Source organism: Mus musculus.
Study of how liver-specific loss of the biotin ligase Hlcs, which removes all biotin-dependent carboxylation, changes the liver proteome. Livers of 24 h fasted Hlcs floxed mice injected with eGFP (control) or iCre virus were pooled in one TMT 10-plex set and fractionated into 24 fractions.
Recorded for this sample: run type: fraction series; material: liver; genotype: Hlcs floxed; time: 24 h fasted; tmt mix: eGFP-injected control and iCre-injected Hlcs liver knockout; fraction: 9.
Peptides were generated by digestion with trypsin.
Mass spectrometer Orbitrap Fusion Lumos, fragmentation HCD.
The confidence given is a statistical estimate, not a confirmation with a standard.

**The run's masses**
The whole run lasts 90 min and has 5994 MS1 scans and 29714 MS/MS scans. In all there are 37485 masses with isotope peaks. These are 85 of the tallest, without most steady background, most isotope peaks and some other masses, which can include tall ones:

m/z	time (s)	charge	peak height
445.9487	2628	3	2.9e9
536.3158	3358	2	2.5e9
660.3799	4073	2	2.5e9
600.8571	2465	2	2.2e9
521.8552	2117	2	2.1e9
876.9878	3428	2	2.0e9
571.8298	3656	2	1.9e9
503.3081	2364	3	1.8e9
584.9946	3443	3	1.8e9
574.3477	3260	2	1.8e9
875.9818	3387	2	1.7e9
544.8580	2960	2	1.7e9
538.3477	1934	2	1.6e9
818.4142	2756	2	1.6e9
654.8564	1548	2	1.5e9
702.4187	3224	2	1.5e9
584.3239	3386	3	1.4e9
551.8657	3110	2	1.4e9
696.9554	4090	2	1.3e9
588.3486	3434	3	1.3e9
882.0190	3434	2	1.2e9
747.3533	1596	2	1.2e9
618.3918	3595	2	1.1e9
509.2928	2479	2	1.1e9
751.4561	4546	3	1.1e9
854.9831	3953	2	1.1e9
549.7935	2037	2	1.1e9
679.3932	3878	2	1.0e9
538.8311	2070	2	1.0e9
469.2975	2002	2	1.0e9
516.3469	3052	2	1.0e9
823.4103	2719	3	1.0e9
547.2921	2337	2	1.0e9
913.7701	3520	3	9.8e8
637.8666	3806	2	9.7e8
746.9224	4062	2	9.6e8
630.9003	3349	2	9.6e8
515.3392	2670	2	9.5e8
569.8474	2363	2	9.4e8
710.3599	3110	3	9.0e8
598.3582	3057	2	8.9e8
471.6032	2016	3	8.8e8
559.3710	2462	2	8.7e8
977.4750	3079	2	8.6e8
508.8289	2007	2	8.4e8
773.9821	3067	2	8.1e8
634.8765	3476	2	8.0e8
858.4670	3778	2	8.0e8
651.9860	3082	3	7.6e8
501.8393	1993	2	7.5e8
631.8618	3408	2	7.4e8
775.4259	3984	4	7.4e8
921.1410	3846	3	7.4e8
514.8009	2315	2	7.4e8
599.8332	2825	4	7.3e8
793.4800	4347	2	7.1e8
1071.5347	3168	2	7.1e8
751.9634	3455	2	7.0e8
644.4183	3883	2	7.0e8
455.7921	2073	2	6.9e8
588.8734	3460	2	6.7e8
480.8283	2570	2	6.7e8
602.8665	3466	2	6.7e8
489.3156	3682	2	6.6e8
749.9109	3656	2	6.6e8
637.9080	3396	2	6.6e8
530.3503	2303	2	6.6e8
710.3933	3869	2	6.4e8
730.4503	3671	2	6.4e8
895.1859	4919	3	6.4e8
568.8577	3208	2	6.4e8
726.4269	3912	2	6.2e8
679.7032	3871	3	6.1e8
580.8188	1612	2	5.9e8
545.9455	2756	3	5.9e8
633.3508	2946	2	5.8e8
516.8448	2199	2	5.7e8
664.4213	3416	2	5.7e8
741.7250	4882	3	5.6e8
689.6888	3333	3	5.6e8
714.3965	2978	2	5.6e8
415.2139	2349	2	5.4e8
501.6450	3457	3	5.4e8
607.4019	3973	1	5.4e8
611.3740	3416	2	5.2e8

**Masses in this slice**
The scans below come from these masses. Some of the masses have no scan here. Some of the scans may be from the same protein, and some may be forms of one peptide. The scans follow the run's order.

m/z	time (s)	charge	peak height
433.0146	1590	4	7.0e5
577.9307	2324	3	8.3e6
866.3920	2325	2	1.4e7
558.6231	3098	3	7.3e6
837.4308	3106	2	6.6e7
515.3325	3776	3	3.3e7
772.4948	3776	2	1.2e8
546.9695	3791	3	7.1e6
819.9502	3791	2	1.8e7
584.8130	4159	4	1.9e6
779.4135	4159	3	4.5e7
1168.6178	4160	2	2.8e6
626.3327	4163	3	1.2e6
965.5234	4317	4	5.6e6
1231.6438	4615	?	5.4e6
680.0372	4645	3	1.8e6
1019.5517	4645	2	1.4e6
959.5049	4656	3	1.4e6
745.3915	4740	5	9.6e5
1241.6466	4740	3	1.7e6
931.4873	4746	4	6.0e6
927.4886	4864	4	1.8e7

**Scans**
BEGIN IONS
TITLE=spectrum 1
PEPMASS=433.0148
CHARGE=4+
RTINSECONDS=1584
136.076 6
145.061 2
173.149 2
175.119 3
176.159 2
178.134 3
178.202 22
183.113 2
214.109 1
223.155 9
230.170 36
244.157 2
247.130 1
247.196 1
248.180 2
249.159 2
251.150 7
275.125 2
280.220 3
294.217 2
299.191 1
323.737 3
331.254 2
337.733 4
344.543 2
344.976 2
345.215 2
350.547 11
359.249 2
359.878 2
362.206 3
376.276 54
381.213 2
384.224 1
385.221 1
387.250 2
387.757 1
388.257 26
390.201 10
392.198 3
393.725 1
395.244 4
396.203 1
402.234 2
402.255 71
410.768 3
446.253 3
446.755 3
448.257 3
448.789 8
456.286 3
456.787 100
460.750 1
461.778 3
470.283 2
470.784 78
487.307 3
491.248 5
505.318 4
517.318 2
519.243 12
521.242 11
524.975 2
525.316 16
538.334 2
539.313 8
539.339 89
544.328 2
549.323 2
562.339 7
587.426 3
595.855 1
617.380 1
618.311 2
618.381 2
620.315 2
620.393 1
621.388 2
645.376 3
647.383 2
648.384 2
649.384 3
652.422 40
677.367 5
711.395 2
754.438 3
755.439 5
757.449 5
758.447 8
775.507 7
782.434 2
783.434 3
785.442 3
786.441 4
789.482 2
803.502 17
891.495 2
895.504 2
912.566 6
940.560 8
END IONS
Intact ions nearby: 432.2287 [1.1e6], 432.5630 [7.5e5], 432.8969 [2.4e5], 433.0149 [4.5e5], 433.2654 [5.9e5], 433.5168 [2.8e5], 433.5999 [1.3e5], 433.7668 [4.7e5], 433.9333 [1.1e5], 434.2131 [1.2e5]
Candidates, best first:
- (+229.16)-K(+229.16)SEHHLYK(+229.16), 0.99
Protein: Murinoglobulin-1 (Mug1, P28665)
Fragment matches: 136.076 imm(Y), 223.155 int(HL-CO), 230.170 cleaved tag, 247.130 int(HH-CO), 251.150 int(HL), 275.125 int(HH), 294.217 b1++, 337.733 b2++, 359.249 y1-NH3, 359.878 b5+++, 376.276 y1, 395.244 y4++, 402.255 b3++, 461.778 b4-H2O++, 470.784 b4++, 539.313 b5++, 539.339 y2, 587.426 b1, 595.855 b6++, 652.422 y3, 775.507 a3, 789.482 y4, 803.502 b3, 912.566 a4, 940.560 b4

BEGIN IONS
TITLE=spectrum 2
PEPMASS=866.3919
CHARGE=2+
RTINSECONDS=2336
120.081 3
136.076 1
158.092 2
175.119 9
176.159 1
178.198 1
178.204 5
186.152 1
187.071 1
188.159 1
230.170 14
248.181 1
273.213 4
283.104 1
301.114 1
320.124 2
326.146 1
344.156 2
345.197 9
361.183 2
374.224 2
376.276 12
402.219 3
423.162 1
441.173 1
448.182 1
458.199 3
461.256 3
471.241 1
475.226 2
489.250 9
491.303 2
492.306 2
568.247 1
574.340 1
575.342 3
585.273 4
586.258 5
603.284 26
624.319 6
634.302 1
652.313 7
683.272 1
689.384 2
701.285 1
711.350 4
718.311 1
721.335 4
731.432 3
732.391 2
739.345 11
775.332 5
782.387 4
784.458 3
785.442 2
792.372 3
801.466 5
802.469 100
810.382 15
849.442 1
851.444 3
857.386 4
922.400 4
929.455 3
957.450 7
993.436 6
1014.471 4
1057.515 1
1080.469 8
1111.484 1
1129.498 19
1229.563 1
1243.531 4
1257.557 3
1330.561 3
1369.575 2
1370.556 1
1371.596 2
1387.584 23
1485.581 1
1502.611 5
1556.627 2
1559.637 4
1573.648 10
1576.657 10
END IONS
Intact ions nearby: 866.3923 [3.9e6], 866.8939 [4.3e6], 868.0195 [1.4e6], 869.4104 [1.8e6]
Candidates, best first:
- (+229.16)-DGSYSAFGDQNGER, 0.99
Protein: Murinoglobulin-1 (Mug1, P28665) (or a close relative)
Fragment matches: 120.081 imm(F), 136.076 imm(Y), 158.092 y1-NH3, 175.119 y1, 187.071 int(GE), 230.170 cleaved tag, 301.114 int(GDQ), 320.124 int(FGD), 344.156 y3-NH3, 345.197 b1, 361.183 y3, 374.224 a2, 402.219 b2, 448.182 int(FGDQ), 458.199 y4-NH3, 461.256 a3, 471.241 b3-H2O, 475.226 y4, 489.250 b3, 585.273 y5-H2O, 586.258 y5-NH3, 603.284 y5, 624.319 a4, 634.302 b4-H2O, 652.313 b4, 701.285 y6-NH3, 711.350 a5, 718.311 y6, 721.335 b5-H2O, 739.345 b5, 775.332 y7, 782.387 a6, 792.372 b6-H2O, 810.382 b6, 857.386 p-H2O++, 922.400 y8, 929.455 a7, 957.450 b7, 993.436 y9, 1014.471 b8, 1080.469 y10, 1111.484 b9-H2O, 1129.498 b9, 1229.563 a10, 1243.531 y11, 1257.557 b10, 1330.561 y12, 1369.575 y13-H2O, 1370.556 y13-NH3, 1371.596 b11, 1387.584 y13

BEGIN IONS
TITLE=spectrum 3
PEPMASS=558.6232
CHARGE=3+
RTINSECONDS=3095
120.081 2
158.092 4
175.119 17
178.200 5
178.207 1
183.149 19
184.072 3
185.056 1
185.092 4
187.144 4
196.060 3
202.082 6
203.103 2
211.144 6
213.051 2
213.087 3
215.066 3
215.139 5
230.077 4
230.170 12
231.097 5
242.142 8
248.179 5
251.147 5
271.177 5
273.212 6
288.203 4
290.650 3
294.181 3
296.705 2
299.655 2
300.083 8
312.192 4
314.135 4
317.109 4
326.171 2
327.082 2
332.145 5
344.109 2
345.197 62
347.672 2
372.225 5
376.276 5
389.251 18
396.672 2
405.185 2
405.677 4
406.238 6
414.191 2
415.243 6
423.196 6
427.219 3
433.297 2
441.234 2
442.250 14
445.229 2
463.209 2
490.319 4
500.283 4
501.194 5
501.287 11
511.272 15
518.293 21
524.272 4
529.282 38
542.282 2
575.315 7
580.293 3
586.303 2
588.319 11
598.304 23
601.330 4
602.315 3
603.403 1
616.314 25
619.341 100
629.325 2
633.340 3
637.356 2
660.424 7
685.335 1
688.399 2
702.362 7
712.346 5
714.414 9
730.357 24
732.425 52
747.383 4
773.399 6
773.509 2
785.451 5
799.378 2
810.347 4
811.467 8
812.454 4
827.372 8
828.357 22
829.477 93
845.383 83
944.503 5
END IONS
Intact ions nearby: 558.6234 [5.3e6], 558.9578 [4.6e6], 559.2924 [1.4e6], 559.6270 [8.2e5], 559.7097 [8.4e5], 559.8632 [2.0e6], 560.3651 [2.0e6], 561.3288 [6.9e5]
Candidates, best first:
- (+229.16)-DPSSNDPLTETIR, 0.99
Protein: Murinoglobulin-1 (Mug1, P28665)
Fragment matches: 158.092 y1-NH3, 175.119 y1, 183.149 int(PL-CO), 184.072 int(SN-H2O), 185.092 int(PS), 187.144 int(LT-CO), 202.082 int(SN), 203.103 int(TE-CO), 211.144 int(PL), 213.087 int(DP), 215.139 int(LT), 230.077 int(ND), 230.170 cleaved tag, 231.097 int(TE), 271.177 y2-NH3, 288.203 y2, 294.181 int(PLT-H2O), 312.192 int(PLT), 314.135 int(TET-H2O), 317.109 int(SND), 326.171 int(DPL), 332.145 int(TET), 345.197 b1, 372.225 y3-NH3, 389.251 y3, 406.238 y7-H2O++, 415.243 y7++, 427.219 int(DPLT), 441.234 int(PLTE), 442.250 b2, 445.229 int(LTET), 500.283 y4-H2O, 501.194 int(PSSND), 501.287 a3, 511.272 b3-H2O, 518.293 y4, 529.282 b3, 542.282 int(PLTET), 588.319 a4, 598.304 b4-H2O, 601.330 y5-H2O, 602.315 y5-NH3, 616.314 b4, 619.341 y5, 702.362 a5, 712.346 b5-H2O, 714.414 y6-H2O, 730.357 b5, 732.425 y6, 811.467 y7-H2O, 812.454 y7-NH3, 827.372 b6-H2O, 828.357 b6-NH3, 829.477 y7, 845.383 b6, 944.503 y8

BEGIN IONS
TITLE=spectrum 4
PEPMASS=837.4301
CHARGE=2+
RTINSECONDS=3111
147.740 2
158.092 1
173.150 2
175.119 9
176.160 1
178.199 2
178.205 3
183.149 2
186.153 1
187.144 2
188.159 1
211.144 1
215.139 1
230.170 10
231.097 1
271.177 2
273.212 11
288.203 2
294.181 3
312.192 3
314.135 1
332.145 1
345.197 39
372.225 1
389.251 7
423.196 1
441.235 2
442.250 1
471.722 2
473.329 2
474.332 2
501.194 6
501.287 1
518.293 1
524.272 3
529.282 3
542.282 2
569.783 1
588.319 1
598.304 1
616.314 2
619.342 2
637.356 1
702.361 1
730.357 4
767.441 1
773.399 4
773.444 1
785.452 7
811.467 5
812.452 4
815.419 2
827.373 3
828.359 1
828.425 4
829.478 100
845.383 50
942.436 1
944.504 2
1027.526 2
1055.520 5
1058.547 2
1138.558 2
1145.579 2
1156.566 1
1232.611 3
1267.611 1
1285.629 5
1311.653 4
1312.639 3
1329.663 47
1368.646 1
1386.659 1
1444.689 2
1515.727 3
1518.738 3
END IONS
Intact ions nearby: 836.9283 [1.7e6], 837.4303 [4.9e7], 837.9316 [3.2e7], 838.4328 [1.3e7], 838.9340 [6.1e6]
The same neutral mass as scan 3, at another charge and at about the same time. Shared peaks include scan 3's b6, y1, y2, y3, y4, y5, y7 and y8.
Candidates, best first:
- (+229.16)-DPSSNDPLTETIR, 0.99
Protein: Murinoglobulin-1 (Mug1, P28665)
Fragment matches: 158.092 y1-NH3, 175.119 y1, 183.149 int(PL-CO), 187.144 int(LT-CO), 211.144 int(PL), 215.139 int(LT), 230.170 cleaved tag, 231.097 int(TE), 271.177 y2-NH3, 288.203 y2, 294.181 int(PLT-H2O), 312.192 int(PLT), 314.135 int(TET-H2O), 332.145 int(TET), 345.197 b1, 372.225 y3-NH3, 389.251 y3, 441.235 int(PLTE), 442.250 b2, 501.194 int(PSSND), 501.287 a3, 518.293 y4, 529.282 b3, 542.282 int(PLTET), 588.319 a4, 598.304 b4-H2O, 616.314 b4, 619.342 y5, 702.361 a5, 730.357 b5, 811.467 y7-H2O, 812.452 y7-NH3, 827.373 b6-H2O, 828.359 b6-NH3, 828.425 p-H2O++, 829.478 y7, 845.383 b6, 942.436 b7, 944.504 y8, 1027.526 a8, 1055.520 b8, 1058.547 y9, 1138.558 b9-H2O, 1145.579 y10, 1156.566 b9, 1232.611 y11, 1267.611 b10-H2O, 1311.653 y12-H2O, 1312.639 y12-NH3, 1329.663 y12, 1368.646 b11-H2O, 1386.659 b11

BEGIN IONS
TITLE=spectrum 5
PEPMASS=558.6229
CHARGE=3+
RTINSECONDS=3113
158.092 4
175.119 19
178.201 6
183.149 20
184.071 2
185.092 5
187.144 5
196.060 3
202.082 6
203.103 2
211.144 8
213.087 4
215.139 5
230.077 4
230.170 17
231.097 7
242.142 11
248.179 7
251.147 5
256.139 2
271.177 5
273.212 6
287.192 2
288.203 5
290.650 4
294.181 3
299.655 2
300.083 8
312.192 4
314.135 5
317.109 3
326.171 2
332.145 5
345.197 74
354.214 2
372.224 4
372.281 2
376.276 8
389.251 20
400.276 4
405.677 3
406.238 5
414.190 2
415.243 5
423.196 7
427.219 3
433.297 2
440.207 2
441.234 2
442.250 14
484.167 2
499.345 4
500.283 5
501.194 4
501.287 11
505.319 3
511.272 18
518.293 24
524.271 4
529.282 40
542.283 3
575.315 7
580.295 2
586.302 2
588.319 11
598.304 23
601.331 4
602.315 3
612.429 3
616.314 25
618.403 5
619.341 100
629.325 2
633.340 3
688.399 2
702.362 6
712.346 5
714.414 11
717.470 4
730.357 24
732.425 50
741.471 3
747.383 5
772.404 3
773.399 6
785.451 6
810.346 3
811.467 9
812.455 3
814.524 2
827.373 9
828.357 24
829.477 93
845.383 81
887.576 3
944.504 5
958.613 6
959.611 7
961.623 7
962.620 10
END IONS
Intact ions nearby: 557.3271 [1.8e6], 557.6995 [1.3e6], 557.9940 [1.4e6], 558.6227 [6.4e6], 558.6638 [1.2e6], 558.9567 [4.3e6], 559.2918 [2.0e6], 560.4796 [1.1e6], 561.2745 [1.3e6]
Same precursor as scan 3 and at about the same time. The peaks in common include scan 3's y2, y3, y4, y5, y6, y7, y7++ and y8.
Candidates, best first:
- (+229.16)-DPSSNDPLTETIR, 0.99
Protein: Murinoglobulin-1 (Mug1, P28665)
Fragment matches: 158.092 y1-NH3, 175.119 y1, 183.149 int(PL-CO), 184.071 int(SN-H2O), 185.092 int(PS), 187.144 int(LT-CO), 202.082 int(SN), 203.103 int(TE-CO), 211.144 int(PL), 213.087 int(DP), 215.139 int(LT), 230.077 int(ND), 230.170 cleaved tag, 231.097 int(TE), 271.177 y2-NH3, 288.203 y2, 294.181 int(PLT-H2O), 312.192 int(PLT), 314.135 int(TET-H2O), 317.109 int(SND), 326.171 int(DPL), 332.145 int(TET), 345.197 b1, 372.224 y3-NH3, 389.251 y3, 406.238 y7-H2O++, 415.243 y7++, 427.219 int(DPLT), 441.234 int(PLTE), 442.250 b2, 500.283 y4-H2O, 501.194 int(PSSND), 501.287 a3, 511.272 b3-H2O, 518.293 y4, 529.282 b3, 542.283 int(PLTET), 588.319 a4, 598.304 b4-H2O, 601.331 y5-H2O, 602.315 y5-NH3, 616.314 b4, 619.341 y5, 702.362 a5, 712.346 b5-H2O, 714.414 y6-H2O, 730.357 b5, 732.425 y6, 811.467 y7-H2O, 812.455 y7-NH3, 827.373 b6-H2O, 828.357 b6-NH3, 829.477 y7, 845.383 b6, 944.504 y8

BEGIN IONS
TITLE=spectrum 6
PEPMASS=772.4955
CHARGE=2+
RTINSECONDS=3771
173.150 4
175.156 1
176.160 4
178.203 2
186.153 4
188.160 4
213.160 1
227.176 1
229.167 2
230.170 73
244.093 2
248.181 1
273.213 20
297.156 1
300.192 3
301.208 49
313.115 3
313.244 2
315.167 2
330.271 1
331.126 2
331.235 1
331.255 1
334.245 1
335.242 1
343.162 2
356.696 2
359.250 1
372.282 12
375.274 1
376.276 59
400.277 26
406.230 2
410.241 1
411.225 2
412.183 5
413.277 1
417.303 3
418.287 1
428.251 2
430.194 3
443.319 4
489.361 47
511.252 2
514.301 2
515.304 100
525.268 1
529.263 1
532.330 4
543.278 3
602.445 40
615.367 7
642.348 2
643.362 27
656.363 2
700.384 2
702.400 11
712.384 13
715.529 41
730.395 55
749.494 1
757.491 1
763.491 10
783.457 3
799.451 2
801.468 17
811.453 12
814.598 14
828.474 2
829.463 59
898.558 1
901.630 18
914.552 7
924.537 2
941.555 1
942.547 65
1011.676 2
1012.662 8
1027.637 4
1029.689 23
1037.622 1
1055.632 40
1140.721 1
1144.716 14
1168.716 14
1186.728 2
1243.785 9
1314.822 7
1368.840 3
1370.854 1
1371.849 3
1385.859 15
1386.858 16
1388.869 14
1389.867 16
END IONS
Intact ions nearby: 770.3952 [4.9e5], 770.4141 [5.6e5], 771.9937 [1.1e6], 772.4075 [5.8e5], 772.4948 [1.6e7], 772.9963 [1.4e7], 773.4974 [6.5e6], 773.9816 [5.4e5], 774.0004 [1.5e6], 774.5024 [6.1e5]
Candidates, best first:
- (+229.16)-AVDQSVLLLK(+229.16), 0.99
Protein: Murinoglobulin-1 (Mug1, P28665) (or a close relative)
Fragment matches: 213.160 int(VL), 227.176 int(LL), 230.170 cleaved tag, 244.093 int(DQ), 273.213 a1, 297.156 int(QSV-H2O), 300.192 int(SVL), 301.208 b1, 313.115 int(DQS-H2O), 315.167 int(QSV), 331.126 int(DQS), 343.162 int(VDQ), 359.250 y1-NH3, 372.282 a2, 376.276 y1, 400.277 b2, 413.277 int(SVLL), 428.251 int(QSVL), 430.194 int(VDQS), 489.361 y2, 515.304 b3, 602.445 y3, 615.367 a4, 643.362 b4, 702.400 a5, 712.384 b5-H2O, 715.529 y4, 730.395 b5, 763.491 p-H2O++, 801.468 a6, 811.453 b6-H2O, 814.598 y5, 829.463 b6, 901.630 y6, 914.552 a7, 924.537 b7-H2O, 942.547 b7, 1011.676 y7-H2O, 1012.662 y7-NH3, 1027.637 a8, 1029.689 y7, 1037.622 b8-H2O, 1055.632 b8, 1140.721 a9, 1144.716 y8, 1168.716 b9, 1243.785 y9

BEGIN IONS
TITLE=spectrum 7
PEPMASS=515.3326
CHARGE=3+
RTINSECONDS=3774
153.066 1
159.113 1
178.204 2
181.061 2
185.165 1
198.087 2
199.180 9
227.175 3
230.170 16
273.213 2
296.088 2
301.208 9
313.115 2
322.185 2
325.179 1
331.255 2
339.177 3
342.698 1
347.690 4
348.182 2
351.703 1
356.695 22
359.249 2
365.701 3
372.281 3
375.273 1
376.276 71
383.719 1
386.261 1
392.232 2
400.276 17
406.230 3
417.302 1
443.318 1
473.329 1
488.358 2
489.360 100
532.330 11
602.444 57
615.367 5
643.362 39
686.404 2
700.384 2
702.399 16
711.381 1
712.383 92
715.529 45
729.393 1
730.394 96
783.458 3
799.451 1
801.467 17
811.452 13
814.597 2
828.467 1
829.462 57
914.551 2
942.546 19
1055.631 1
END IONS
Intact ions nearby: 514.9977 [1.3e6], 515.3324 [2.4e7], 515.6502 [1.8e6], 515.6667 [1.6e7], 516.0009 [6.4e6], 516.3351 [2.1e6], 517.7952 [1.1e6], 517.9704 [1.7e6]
The same neutral mass as scan 6, in a different charge state and at about the same time. Recurring here: that scan's b6, b7, b8, y1, y2, y3, y4 and y5.
Candidates, best first:
- (+229.16)-AVDQSVLLLK(+229.16), 0.99
Protein: Murinoglobulin-1 (Mug1, P28665) (or a close relative)
Fragment matches: 199.180 int(LL-CO), 227.175 int(LL), 230.170 cleaved tag, 273.213 a1, 301.208 b1, 359.249 y1-NH3, 372.281 a2, 376.276 y1, 400.276 b2, 489.360 y2, 602.444 y3, 615.367 a4, 643.362 b4, 702.399 a5, 712.383 b5-H2O, 715.529 y4, 730.394 b5, 801.467 a6, 811.452 b6-H2O, 814.597 y5, 829.462 b6, 914.551 a7, 942.546 b7, 1055.631 b8

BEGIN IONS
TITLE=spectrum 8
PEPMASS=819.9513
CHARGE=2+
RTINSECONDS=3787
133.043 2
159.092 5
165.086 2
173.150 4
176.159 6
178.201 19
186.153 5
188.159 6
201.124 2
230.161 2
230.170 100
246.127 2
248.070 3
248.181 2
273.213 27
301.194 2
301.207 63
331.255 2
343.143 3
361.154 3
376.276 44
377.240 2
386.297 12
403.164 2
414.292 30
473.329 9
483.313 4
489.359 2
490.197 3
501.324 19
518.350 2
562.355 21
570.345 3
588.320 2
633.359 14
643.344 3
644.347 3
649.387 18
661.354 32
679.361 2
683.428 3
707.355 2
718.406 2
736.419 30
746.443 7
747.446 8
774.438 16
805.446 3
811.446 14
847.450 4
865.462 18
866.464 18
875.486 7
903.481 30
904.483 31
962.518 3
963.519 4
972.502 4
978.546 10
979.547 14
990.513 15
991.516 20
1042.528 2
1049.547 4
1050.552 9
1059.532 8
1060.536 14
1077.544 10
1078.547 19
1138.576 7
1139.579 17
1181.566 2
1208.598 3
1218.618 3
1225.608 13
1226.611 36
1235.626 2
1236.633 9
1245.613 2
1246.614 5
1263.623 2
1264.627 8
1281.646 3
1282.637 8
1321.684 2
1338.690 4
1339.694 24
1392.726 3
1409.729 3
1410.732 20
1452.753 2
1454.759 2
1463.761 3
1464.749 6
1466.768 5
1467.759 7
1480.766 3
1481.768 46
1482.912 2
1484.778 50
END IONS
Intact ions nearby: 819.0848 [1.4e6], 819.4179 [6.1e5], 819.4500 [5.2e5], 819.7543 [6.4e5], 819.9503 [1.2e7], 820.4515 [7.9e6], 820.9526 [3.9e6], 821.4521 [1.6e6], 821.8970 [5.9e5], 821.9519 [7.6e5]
Candidates, best first:
- (+229.16)-ALSC(+57.02)LESSWK(+229.16), 0.99
Protein: Murinoglobulin-1 (Mug1, P28665) (or a close relative)
Fragment matches: 133.043 imm(C(cam)), 159.092 imm(W), 201.124 int(LS), 230.170 cleaved tag, 248.070 int(SC(+57.02)), 273.213 a1, 301.207 b1, 343.143 int(LSC(+57.02)-H2O), 361.154 int(LSC(+57.02)), 376.276 y1, 386.297 a2, 403.164 int(C(+57.02)LE), 414.292 b2, 473.329 a3, 483.313 b3-H2O, 490.197 int(SC(+57.02)LE), 501.324 b3, 562.355 y2, 633.359 a4, 643.344 b4-H2O, 649.387 y3, 661.354 b4, 718.406 y4-H2O, 736.419 y4, 746.443 a5, 774.438 b5, 847.450 y5-H2O, 865.462 y5, 866.464 y5 iso1, 875.486 a6, 903.481 b6, 904.483 b6 iso1, 962.518 a7, 963.519 a7 iso1, 972.502 b7-H2O, 978.546 y6, 990.513 b7, 1049.547 a8, 1059.532 b8-H2O, 1077.544 b8, 1138.576 y7, 1225.608 y8, 1235.626 a9, 1245.613 b9-H2O, 1263.623 b9, 1338.690 y9

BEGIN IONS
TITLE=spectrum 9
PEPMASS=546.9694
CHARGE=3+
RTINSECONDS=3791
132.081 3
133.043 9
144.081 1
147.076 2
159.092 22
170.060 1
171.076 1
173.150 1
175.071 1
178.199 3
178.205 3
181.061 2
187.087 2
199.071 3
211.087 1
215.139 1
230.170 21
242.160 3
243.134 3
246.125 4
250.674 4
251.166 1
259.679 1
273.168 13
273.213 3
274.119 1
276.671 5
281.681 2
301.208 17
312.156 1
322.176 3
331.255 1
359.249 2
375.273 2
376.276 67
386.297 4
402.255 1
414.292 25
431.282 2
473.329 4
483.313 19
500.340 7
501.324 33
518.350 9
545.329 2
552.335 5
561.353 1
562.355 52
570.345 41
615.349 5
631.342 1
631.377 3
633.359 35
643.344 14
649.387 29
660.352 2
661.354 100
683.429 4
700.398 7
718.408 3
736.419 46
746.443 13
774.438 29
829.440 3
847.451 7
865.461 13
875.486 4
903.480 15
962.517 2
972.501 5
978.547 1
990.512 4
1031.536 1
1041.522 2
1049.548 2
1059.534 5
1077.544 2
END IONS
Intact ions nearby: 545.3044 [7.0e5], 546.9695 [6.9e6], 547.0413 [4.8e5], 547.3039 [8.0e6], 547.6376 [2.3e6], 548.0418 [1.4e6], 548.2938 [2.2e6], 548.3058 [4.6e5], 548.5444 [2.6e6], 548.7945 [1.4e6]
Same neutral mass as scan 8, in a different charge state and at about the same time. Shared peaks include scan 8's b7, b8, y1, y2, y3, y4, y5 and y6.
Candidates, best first:
- (+229.16)-ALSC(+57.02)LESSWK(+229.16), 0.99
Protein: Murinoglobulin-1 (Mug1, P28665) (or a close relative)
Fragment matches: 133.043 imm(C(cam)), 147.076 int(SS-CO), 159.092 imm(W), 175.071 int(SS), 215.139 int(LE-CO), 230.170 cleaved tag, 243.134 int(LE), 273.168 y2-NH3++, 273.213 a1, 274.119 int(C(+57.02)L), 281.681 y2++, 301.208 b1, 359.249 y1-NH3, 376.276 y1, 386.297 a2, 414.292 b2, 473.329 a3, 483.313 b3-H2O, 501.324 b3, 545.329 y2-NH3, 562.355 y2, 631.377 y3-H2O, 633.359 a4, 643.344 b4-H2O, 649.387 y3, 661.354 b4, 718.408 y4-H2O, 736.419 y4, 746.443 a5, 774.438 b5, 847.451 y5-H2O, 865.461 y5, 875.486 a6, 903.480 b6, 962.517 a7, 972.501 b7-H2O, 978.547 y6, 990.512 b7, 1049.548 a8, 1059.534 b8-H2O, 1077.544 b8

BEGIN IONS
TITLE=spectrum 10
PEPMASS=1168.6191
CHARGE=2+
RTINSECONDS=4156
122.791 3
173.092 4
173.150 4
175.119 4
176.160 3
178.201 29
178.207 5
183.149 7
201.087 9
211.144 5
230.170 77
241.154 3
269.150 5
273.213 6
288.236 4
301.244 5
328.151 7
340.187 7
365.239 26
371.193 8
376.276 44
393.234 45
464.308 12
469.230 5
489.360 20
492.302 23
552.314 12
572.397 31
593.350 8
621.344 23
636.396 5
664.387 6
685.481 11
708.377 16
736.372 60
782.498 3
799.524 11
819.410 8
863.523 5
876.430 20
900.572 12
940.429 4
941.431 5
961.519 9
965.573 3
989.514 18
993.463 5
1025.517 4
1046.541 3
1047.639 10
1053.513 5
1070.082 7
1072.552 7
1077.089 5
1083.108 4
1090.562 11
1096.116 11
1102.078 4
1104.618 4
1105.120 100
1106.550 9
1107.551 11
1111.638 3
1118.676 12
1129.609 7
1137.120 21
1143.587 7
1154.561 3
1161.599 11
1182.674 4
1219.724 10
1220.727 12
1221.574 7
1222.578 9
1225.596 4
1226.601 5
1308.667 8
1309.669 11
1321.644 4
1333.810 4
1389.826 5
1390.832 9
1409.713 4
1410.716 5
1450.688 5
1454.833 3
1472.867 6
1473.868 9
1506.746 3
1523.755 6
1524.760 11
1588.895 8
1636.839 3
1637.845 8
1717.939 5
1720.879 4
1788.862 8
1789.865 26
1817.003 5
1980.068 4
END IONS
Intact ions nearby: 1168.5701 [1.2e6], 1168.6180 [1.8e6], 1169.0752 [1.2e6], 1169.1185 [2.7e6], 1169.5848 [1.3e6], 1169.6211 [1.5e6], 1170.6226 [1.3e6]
Candidates, best first:
- (+229.16)-YVEDM(+15.99)GLTAFTNLM(+15.99)IK(+229.16), 0.99
Protein: Murinoglobulin-1 (Mug1, P28665)
Fragment matches: 230.170 cleaved tag, 365.239 a1, 376.276 y1, 393.234 b1, 464.308 a2, 489.360 y2, 492.302 b2, 572.397 y3-CH4SO, 593.350 a3, 621.344 b3, 636.396 y3, 685.481 y4-CH4SO, 708.377 a4, 736.372 b4, 799.524 y5-CH4SO, 819.410 b5-CH4SO, 863.523 y5, 876.430 b6-CH4SO, 900.572 y6-CH4SO, 940.429 b6, 941.431 b6 iso1, 989.514 b7-CH4SO, 1025.517 a7, 1047.639 y7-CH4SO, 1053.513 b7, 1090.562 b8-CH4SO, 1111.638 y7, 1118.676 y8-CH4SO, 1154.561 b8, 1161.599 b9-CH4SO, 1182.674 y8, 1219.724 y9-CH4SO, 1220.727 y9-CH4SO iso1, 1225.596 b9, 1226.601 b9 iso1, 1308.667 b10-CH4SO, 1309.669 b10-CH4SO iso1, 1389.826 y11-CH4SO, 1409.713 b11-CH4SO, 1410.716 b11-CH4SO iso1, 1523.755 b12-CH4SO, 1636.839 b13-CH4SO

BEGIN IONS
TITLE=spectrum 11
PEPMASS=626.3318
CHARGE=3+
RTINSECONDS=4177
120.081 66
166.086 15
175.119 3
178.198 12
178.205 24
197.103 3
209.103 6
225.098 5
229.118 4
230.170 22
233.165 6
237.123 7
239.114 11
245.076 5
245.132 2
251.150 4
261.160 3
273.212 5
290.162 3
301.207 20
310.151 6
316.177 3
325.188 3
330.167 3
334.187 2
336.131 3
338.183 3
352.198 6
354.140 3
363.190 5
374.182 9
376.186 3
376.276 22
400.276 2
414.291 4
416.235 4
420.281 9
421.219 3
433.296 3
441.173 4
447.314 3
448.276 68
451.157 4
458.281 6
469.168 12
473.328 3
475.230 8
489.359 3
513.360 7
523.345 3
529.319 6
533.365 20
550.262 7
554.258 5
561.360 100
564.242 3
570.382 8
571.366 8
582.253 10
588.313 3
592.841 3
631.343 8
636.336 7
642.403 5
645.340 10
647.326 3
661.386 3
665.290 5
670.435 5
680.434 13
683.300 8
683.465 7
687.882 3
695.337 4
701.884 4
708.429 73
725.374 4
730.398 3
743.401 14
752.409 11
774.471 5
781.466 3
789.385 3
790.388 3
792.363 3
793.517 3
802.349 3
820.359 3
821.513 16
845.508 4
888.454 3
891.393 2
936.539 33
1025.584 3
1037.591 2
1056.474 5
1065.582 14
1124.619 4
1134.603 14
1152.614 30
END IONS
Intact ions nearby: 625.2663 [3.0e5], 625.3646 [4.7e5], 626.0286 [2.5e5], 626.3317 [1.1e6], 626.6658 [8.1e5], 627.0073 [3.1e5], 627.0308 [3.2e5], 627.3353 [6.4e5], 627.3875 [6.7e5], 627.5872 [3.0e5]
Candidates, best first:
- (+229.16)-AFIFIDESHITHAF, 0.99
Protein: Murinoglobulin-1 (Mug1, P28665) (or a close relative)
Fragment matches: 120.081 imm(F), 166.086 y1, 197.103 int(SH-CO), 209.103 int(HA), 225.098 int(SH), 229.118 int(ID), 230.170 cleaved tag, 233.165 int(FI-CO), 237.123 y2, 239.114 int(TH), 245.076 int(DE), 251.150 int(HI), 261.160 int(FI), 273.212 a1, 301.207 b1, 310.151 int(THA), 334.187 int(HIT-H2O), 336.131 int(ESH-H2O), 338.183 int(SHI), 352.198 int(HIT), 354.140 int(ESH), 363.190 y6++, 374.182 y3, 376.186 int(FID), 420.281 a2, 448.276 b2, 469.168 int(DESH), 475.230 y4, 533.365 a3, 561.360 b3, 588.313 y5, 636.336 b9-H2O++, 645.340 b9++, 680.434 a4, 701.884 b10++, 708.429 b4, 725.374 y6, 743.401 b11-H2O++, 752.409 b11++, 793.517 a5, 821.513 b5, 936.539 b6, 1037.591 a7, 1056.474 y9, 1065.582 b7, 1124.619 a8, 1134.603 b8-H2O, 1152.614 b8

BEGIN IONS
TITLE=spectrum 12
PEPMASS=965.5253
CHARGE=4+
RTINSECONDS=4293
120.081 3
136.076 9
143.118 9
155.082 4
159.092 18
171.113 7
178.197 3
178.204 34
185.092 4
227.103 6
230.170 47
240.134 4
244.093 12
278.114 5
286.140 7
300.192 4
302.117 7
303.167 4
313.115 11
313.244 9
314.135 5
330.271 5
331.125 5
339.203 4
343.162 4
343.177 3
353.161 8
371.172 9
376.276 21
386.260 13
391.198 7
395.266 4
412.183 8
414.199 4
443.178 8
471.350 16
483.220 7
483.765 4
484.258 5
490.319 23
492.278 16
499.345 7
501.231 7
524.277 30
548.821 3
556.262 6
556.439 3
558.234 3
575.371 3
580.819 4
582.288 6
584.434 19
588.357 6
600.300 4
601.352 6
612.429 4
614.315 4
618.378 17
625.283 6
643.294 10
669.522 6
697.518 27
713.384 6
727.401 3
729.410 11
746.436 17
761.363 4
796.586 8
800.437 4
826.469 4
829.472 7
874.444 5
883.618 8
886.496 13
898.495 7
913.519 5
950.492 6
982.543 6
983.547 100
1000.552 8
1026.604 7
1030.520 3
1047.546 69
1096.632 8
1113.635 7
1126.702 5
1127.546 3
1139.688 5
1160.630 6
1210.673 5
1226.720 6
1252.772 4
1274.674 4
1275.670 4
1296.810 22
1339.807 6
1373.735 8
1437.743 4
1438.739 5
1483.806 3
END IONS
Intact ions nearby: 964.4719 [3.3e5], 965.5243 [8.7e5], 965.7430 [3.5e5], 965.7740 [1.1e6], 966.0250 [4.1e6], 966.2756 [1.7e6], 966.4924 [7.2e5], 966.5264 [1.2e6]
Candidates, best first:
- AVDQSVLLLK(+229.16)PESELSPSWIYNLPGM(+15.99)QQNK(+229.16), 0.95
Protein: Murinoglobulin-1 (Mug1, P28665)
Fragment matches: 136.076 imm(Y), 143.118 a2, 159.092 imm(W), 171.113 b2, 230.170 cleaved tag, 286.140 b3, 300.192 int(SVL), 302.117 int(PGM(+15.99)), 313.115 int(DQS-H2O), 314.135 int(PES), 331.125 int(DQS), 343.162 int(VDQ), 353.161 int(PSW-H2O), 371.172 int(PSW), 376.276 y1, 391.198 int(IYN), 414.199 b4, 443.178 int(PESE), 483.220 b5-H2O, 484.258 int(PSWI), 490.319 y2, 492.278 y7-CH4SO++, 501.231 b5, 524.277 y7++, 548.821 y8-CH4SO++, 556.262 int(PESEL), 558.234 int(PGM(+15.99)QQ), 580.819 y8++, 582.288 b6-H2O, 584.434 int(LLK(+229.16)), 600.300 b6, 601.352 y3-NH3, 618.378 y3, 643.294 int(PESELS), 697.518 int(LLLK(+229.16)), 713.384 b7, 729.410 y4-NH3, 746.436 y4, 761.363 int(PSWIYN), 826.469 b8, 829.472 y5-CH4SO, 886.496 y6-CH4SO, 950.492 y6, 983.547 y7-CH4SO, 1030.520 y7-NH3, 1047.546 y7, 1096.632 y8-CH4SO, 1160.630 y8, 1210.673 y9-CH4SO, 1274.674 y9, 1275.670 y9 iso1, 1296.810 b10, 1373.735 y10-CH4SO, 1437.743 y10, 1438.739 y10 iso1, 1483.806 b25++

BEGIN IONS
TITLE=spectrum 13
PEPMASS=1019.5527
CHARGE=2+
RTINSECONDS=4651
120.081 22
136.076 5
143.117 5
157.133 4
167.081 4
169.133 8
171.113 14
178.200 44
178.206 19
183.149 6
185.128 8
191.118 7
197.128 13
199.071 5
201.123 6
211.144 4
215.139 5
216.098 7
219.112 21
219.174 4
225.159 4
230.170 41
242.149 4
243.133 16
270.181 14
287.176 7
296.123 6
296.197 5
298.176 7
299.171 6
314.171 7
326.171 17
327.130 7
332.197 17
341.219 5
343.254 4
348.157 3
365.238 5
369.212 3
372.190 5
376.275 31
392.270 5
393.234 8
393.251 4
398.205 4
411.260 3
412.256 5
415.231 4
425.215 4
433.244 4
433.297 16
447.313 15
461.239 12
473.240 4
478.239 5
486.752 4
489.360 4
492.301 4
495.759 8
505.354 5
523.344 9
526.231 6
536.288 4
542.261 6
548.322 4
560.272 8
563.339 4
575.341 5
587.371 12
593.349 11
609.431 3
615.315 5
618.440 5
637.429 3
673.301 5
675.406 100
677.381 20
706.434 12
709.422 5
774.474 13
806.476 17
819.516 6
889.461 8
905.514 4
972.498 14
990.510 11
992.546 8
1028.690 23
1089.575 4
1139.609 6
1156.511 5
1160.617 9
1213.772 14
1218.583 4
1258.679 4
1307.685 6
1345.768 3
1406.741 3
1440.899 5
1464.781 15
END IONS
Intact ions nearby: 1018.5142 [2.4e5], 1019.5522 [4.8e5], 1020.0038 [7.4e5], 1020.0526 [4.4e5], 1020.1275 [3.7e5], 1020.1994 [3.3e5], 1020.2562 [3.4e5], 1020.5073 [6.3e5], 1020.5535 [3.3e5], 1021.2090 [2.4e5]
Candidates, best first:
- FALEIPVEFSMVPMAK(+229.16), 0.99
Protein: Murinoglobulin-1 (Mug1, P28665)
Fragment matches: 120.081 imm(F), 191.118 a2, 219.112 b2, 230.170 cleaved tag, 314.171 int(ALE), 326.171 int(PVE), 332.197 b3, 376.275 y1, 433.244 a4, 447.313 y2, 461.239 b4, 473.240 int(PVEF), 560.272 int(PVEFS), 675.406 y4, 774.474 y5, 905.514 y6, 992.546 y7, 1139.609 y8, 1464.781 y11

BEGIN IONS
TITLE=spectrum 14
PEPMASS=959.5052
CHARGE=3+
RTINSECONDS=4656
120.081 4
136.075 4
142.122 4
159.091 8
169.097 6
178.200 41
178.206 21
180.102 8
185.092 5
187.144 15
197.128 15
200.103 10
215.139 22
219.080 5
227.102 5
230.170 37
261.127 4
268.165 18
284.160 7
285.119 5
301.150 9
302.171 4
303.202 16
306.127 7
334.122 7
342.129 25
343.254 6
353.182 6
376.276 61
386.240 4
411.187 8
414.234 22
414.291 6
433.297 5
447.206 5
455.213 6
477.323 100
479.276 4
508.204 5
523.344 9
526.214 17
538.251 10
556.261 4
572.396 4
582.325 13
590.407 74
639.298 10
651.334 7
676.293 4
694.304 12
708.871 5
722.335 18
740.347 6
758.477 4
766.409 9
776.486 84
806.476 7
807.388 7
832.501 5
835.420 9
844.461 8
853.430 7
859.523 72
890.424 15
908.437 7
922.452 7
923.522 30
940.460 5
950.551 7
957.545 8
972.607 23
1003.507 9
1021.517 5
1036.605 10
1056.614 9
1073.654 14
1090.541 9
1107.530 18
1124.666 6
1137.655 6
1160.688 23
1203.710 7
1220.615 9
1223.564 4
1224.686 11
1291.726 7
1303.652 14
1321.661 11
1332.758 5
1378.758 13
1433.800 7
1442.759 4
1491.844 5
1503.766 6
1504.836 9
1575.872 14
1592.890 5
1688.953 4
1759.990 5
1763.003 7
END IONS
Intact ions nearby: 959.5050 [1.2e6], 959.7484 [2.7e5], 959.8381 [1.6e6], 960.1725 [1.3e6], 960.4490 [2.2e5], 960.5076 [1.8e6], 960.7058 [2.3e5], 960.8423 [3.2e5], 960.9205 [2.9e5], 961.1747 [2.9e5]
Candidates, best first:
- LTAQPAPSPEDLTLSMSTIM(+15.99)WLTK(+229.16), 0.99
Protein: Murinoglobulin-1 (Mug1, P28665)
Fragment matches: 159.091 imm(W), 169.097 int(PA), 185.092 int(PS), 187.144 a2, 197.128 b2-H2O, 200.103 int(AQ), 215.139 b2, 219.080 int(SM), 227.102 int(PE), 230.170 cleaved tag, 261.127 int(IM(+15.99)), 268.165 b3-H2O, 284.160 int(TLS-H2O), 301.150 int(TAQ), 302.171 int(TLS), 306.127 int(M(+15.99)W-CO), 334.122 int(M(+15.99)W), 342.129 int(PED), 353.182 int(PAPS), 376.276 y1, 386.240 a4, 411.187 int(PSPE), 414.234 b4, 447.206 int(IM(+15.99)W), 455.213 int(PEDL), 477.323 y2, 526.214 int(PSPED), 556.261 int(PEDLT), 572.396 y3-H2O, 582.325 b6, 590.407 y3, 639.298 int(PSPEDL), 758.477 y4-H2O, 766.409 b8, 776.486 y4, 859.523 y5-CH4SO, 923.522 y5, 972.607 y6-CH4SO, 1036.605 y6, 1073.654 y7-CH4SO, 1107.530 b11, 1137.655 y7, 1160.688 y8-CH4SO, 1220.615 b12, 1224.686 y8, 1291.726 y9-CH4SO, 1303.652 b13-H2O, 1321.661 b13, 1378.758 y10-CH4SO, 1442.759 y10, 1491.844 y11-CH4SO, 1503.766 b15-H2O, 1592.890 y12-CH4SO

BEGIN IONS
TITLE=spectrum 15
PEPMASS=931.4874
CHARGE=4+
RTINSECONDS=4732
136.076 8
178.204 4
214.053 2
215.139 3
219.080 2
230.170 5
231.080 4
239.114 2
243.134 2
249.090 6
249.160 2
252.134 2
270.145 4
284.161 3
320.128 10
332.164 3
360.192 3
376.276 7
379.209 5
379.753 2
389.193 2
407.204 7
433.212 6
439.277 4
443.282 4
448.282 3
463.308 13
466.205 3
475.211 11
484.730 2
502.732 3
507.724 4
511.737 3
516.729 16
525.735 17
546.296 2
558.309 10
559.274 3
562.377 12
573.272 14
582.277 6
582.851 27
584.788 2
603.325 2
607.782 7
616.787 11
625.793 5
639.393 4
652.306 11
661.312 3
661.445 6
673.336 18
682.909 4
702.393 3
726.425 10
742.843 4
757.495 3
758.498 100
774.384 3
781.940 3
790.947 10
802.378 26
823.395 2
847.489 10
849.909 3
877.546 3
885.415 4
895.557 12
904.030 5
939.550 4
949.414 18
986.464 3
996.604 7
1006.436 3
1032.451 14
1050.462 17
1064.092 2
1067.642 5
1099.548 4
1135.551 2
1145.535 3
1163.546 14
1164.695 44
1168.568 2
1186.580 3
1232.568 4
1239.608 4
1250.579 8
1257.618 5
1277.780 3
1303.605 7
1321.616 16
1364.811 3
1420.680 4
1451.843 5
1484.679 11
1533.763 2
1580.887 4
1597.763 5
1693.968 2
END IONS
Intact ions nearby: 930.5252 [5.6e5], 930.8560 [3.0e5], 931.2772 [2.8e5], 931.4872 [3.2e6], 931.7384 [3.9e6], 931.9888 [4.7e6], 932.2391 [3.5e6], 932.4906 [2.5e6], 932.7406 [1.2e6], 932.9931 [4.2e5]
Candidates, best first:
- (+229.16)-GGVDDEM(+15.99)TLSAYITM(+15.99)ALLESSLPATHPVVSK(+229.16), 0.99
Protein: Murinoglobulin-1 (Mug1, P28665)
Fragment matches: 136.076 imm(Y), 215.139 int(TL), 219.080 int(M(+15.99)A), 230.170 cleaved tag, 231.080 int(M(+15.99)T-H2O), 239.114 int(TH), 243.134 int(LE), 249.090 int(M(+15.99)T), 252.134 int(PAT-H2O), 270.145 int(PAT), 320.128 int(TM(+15.99)A), 332.164 int(M(+15.99)AL), 376.276 y1, 379.753 y5++, 407.204 int(PATH), 433.212 int(ITM(+15.99)A), 439.277 y6-H2O++, 443.282 b3, 448.282 y6++, 463.308 y2, 558.309 b4, 562.377 y3, 582.851 y9++, 603.325 int(PATHPV), 639.393 y10++, 661.445 y4, 673.336 b5, 682.909 y11++, 726.425 y12++, 758.498 y5, 774.384 a6, 781.940 y13-H2O++, 790.947 y13++, 802.378 b6, 847.489 y14++, 877.546 y6-H2O, 885.415 b7-CH4SO, 895.557 y6, 904.030 y15++, 939.550 y16++, 949.414 b7, 986.464 b8-CH4SO, 996.604 y7, 1032.451 b8-H2O, 1050.462 b8, 1067.642 y8, 1099.548 b9-CH4SO, 1135.551 a9, 1145.535 b9-H2O, 1163.546 b9, 1164.695 y9, 1186.580 b10-CH4SO, 1232.568 b10-H2O, 1250.579 b10, 1257.618 b11-CH4SO, 1277.780 y10, 1303.605 b11-H2O, 1321.616 b11, 1364.811 y11, 1420.680 b12-CH4SO, 1451.843 y12, 1484.679 b12, 1533.763 b13-CH4SO, 1580.887 y13, 1597.763 b13, 1693.968 y14

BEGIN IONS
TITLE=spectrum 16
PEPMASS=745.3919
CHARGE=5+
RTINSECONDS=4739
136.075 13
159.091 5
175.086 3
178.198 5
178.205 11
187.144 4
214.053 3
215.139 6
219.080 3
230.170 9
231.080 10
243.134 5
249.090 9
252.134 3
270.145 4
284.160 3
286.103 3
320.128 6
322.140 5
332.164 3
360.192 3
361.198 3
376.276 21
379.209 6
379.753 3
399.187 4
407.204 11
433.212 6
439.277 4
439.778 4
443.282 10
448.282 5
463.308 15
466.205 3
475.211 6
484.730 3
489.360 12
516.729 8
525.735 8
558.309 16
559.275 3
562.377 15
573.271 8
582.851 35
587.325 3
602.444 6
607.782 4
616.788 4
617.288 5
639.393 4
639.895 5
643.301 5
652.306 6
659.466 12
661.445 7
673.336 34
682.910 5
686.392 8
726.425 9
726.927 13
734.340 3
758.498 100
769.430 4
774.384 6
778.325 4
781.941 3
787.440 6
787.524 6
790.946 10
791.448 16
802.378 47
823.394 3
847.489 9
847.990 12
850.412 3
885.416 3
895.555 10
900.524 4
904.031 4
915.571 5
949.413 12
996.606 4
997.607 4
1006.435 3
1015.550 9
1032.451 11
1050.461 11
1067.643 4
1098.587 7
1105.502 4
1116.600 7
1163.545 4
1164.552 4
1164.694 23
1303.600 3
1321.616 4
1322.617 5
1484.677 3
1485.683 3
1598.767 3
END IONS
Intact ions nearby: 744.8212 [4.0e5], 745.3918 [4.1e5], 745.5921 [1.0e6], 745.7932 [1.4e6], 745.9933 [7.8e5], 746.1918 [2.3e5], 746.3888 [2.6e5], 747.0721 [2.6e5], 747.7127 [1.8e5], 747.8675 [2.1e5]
The same neutral mass as scan 15, in a different charge state and at about the same time. The peaks in common include scan 15's y9, y9++, y10++, y11++, y12++, y13++, y14++ and y15++.
Candidates, best first:
- (+229.16)-GGVDDEM(+15.99)TLSAYITM(+15.99)ALLESSLPATHPVVSK(+229.16), 0.99
Protein: Murinoglobulin-1 (Mug1, P28665)
Fragment matches: 136.075 imm(Y), 187.144 int(TL-CO), 215.139 int(TL), 219.080 int(M(+15.99)A), 230.170 cleaved tag, 231.080 int(M(+15.99)T-H2O), 243.134 int(LE), 249.090 int(M(+15.99)T), 252.134 int(PAT-H2O), 270.145 int(PAT), 320.128 int(TM(+15.99)A), 322.140 int(SAY), 332.164 int(M(+15.99)AL), 376.276 y1, 379.753 y5++, 407.204 int(PATH), 433.212 int(ITM(+15.99)A), 439.277 y6-H2O++, 439.778 y6-H2O++ iso1, 443.282 b3, 448.282 y6++, 463.308 y2, 558.309 b4, 562.377 y3, 582.851 y9++, 639.393 y10++, 639.895 y10++ iso1, 661.445 y4, 673.336 b5, 682.910 y11++, 726.425 y12++, 726.927 y12++ iso1, 758.498 y5, 774.384 a6, 781.941 y13-H2O++, 790.946 y13++, 791.448 y13++ iso1, 802.378 b6, 847.489 y14++, 847.990 y14++ iso1, 885.416 b7-CH4SO, 895.555 y6, 904.031 y15++, 949.413 b7, 996.606 y7, 997.607 y7 iso1, 1032.451 b8-H2O, 1050.461 b8, 1067.643 y8, 1163.545 b9, 1164.552 b9 iso1, 1164.694 y9, 1303.600 b11-H2O, 1321.616 b11, 1322.617 b11 iso1, 1484.677 b12, 1485.683 b12 iso1

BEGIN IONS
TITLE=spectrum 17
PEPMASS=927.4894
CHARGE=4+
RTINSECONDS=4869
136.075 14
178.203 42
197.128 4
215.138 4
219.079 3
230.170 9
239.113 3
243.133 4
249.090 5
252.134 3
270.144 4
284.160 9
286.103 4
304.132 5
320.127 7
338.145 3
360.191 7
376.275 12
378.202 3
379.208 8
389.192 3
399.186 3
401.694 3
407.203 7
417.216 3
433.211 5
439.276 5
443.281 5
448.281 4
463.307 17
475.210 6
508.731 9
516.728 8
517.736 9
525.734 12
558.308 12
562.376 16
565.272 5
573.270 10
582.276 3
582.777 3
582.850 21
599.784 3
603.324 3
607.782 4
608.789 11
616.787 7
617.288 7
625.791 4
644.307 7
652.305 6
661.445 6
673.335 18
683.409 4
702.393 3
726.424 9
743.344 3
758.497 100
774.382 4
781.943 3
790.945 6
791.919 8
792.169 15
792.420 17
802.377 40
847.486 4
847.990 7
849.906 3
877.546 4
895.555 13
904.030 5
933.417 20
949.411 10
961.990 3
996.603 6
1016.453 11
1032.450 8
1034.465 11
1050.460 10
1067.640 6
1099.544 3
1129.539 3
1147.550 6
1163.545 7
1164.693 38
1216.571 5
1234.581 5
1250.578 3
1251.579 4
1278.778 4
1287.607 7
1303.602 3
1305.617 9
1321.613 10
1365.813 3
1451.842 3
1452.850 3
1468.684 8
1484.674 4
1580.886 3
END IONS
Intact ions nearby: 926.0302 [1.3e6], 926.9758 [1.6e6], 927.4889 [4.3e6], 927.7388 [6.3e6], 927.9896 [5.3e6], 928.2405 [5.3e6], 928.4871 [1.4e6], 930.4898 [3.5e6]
Relative to scan 15, this peptide measures about 15.99 Da lighter. Recurring here: scan 15's y9, y9++, y12, y12++, y13, y13++, y14++ and y15++.
Candidates, best first:
- (+229.16)-GGVDDEM(+15.99)TLSAYITMALLESSLPATHPVVSK(+229.16), 0.80
- (+229.16)-GGVDDEMTLSAYITM(+15.99)ALLESSLPATHPVVSK(+229.16), 0.20
Protein: Murinoglobulin-1 (Mug1, P28665)
Fragment matches, assuming the first: 136.075 imm(Y), 197.128 int(PV), 215.138 int(TL), 230.170 cleaved tag, 239.113 int(TH), 243.133 int(LE), 249.090 int(M(+15.99)T), 252.134 int(PAT-H2O), 270.144 int(PAT), 304.132 int(TMA), 360.191 int(YIT-H2O), 376.275 y1, 378.202 int(YIT), 407.203 int(PATH), 417.216 int(ITMA), 439.276 y6-H2O++, 443.281 b3, 448.281 y6++, 463.307 y2, 558.308 b4, 562.376 y3, 582.850 y9++, 603.324 int(PATHPV), 661.445 y4, 673.335 b5, 726.424 y12++, 758.497 y5, 774.382 a6, 781.943 y13-H2O++, 790.945 y13++, 802.377 b6, 847.486 y14++, 847.990 y14++ iso1, 877.546 y6-H2O, 895.555 y6, 904.030 y15++, 949.411 b7, 996.603 y7, 1032.450 b8-H2O, 1050.460 b8, 1067.640 y8, 1099.544 b9-CH4SO, 1163.545 b9, 1164.693 y9, 1250.578 b10, 1251.579 b10 iso1, 1303.602 b11-H2O, 1321.613 b11, 1451.842 y12, 1452.850 y12 iso1, 1484.674 b12, 1580.886 y13

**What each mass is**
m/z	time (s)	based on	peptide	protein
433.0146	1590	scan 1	(+229.16)-K(+229.16)SEHHLYK(+229.16)	Mug1
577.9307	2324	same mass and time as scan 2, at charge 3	(+229.16)-DGSYSAFGDQNGER	Mug1 (or a close relative)
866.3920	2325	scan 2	(+229.16)-DGSYSAFGDQNGER	Mug1 (or a close relative)
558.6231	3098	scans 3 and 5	(+229.16)-DPSSNDPLTETIR	Mug1
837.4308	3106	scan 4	(+229.16)-DPSSNDPLTETIR	Mug1
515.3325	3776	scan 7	(+229.16)-AVDQSVLLLK(+229.16)	Mug1 (or a close relative)
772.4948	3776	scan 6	(+229.16)-AVDQSVLLLK(+229.16)	Mug1 (or a close relative)
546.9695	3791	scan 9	(+229.16)-ALSC(+57.02)LESSWK(+229.16)	Mug1 (or a close relative)
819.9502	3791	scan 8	(+229.16)-ALSC(+57.02)LESSWK(+229.16)	Mug1 (or a close relative)
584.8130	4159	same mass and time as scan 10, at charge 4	(+229.16)-YVEDM(+15.99)GLTAFTNLM(+15.99)IK(+229.16)	Mug1
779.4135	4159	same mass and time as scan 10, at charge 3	(+229.16)-YVEDM(+15.99)GLTAFTNLM(+15.99)IK(+229.16)	Mug1
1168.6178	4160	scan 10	(+229.16)-YVEDM(+15.99)GLTAFTNLM(+15.99)IK(+229.16)	Mug1
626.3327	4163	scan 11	(+229.16)-AFIFIDESHITHAF	Mug1 (or a close relative)
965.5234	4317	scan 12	AVDQSVLLLK(+229.16)PESELSPSWIYNLPGM(+15.99)QQNK(+229.16)	Mug1
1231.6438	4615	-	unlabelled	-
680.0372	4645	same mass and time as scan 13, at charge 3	FALEIPVEFSMVPMAK(+229.16)	Mug1
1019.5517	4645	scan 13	FALEIPVEFSMVPMAK(+229.16)	Mug1
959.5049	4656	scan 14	LTAQPAPSPEDLTLSMSTIM(+15.99)WLTK(+229.16)	Mug1
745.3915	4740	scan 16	(+229.16)-GGVDDEM(+15.99)TLSAYITM(+15.99)ALLESSLPATHPVVSK(+229.16)	Mug1
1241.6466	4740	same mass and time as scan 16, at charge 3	(+229.16)-GGVDDEM(+15.99)TLSAYITM(+15.99)ALLESSLPATHPVVSK(+229.16)	Mug1
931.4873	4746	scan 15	(+229.16)-GGVDDEM(+15.99)TLSAYITM(+15.99)ALLESSLPATHPVVSK(+229.16)	Mug1
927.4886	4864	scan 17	(+229.16)-GGVDDEM(+15.99)TLSAYITMALLESSLPATHPVVSK(+229.16) (site uncertain)	Mug1

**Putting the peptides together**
- Scans 1, 2, 3, 4, 5, 6, 7, 8, 9, 10, 11, 12, 13, 14, 15, 16 and 17: 11 peptides of Murinoglobulin-1 (Mug1, P28665). These scans cover residues 516-531, 591-620, 660-675, 722-734, 1024-1037, 1056-1069, 1095-1135, 1193-1200 and 1219-1242 of its 1476 residues. 4 of the peptides could also come from a close relative.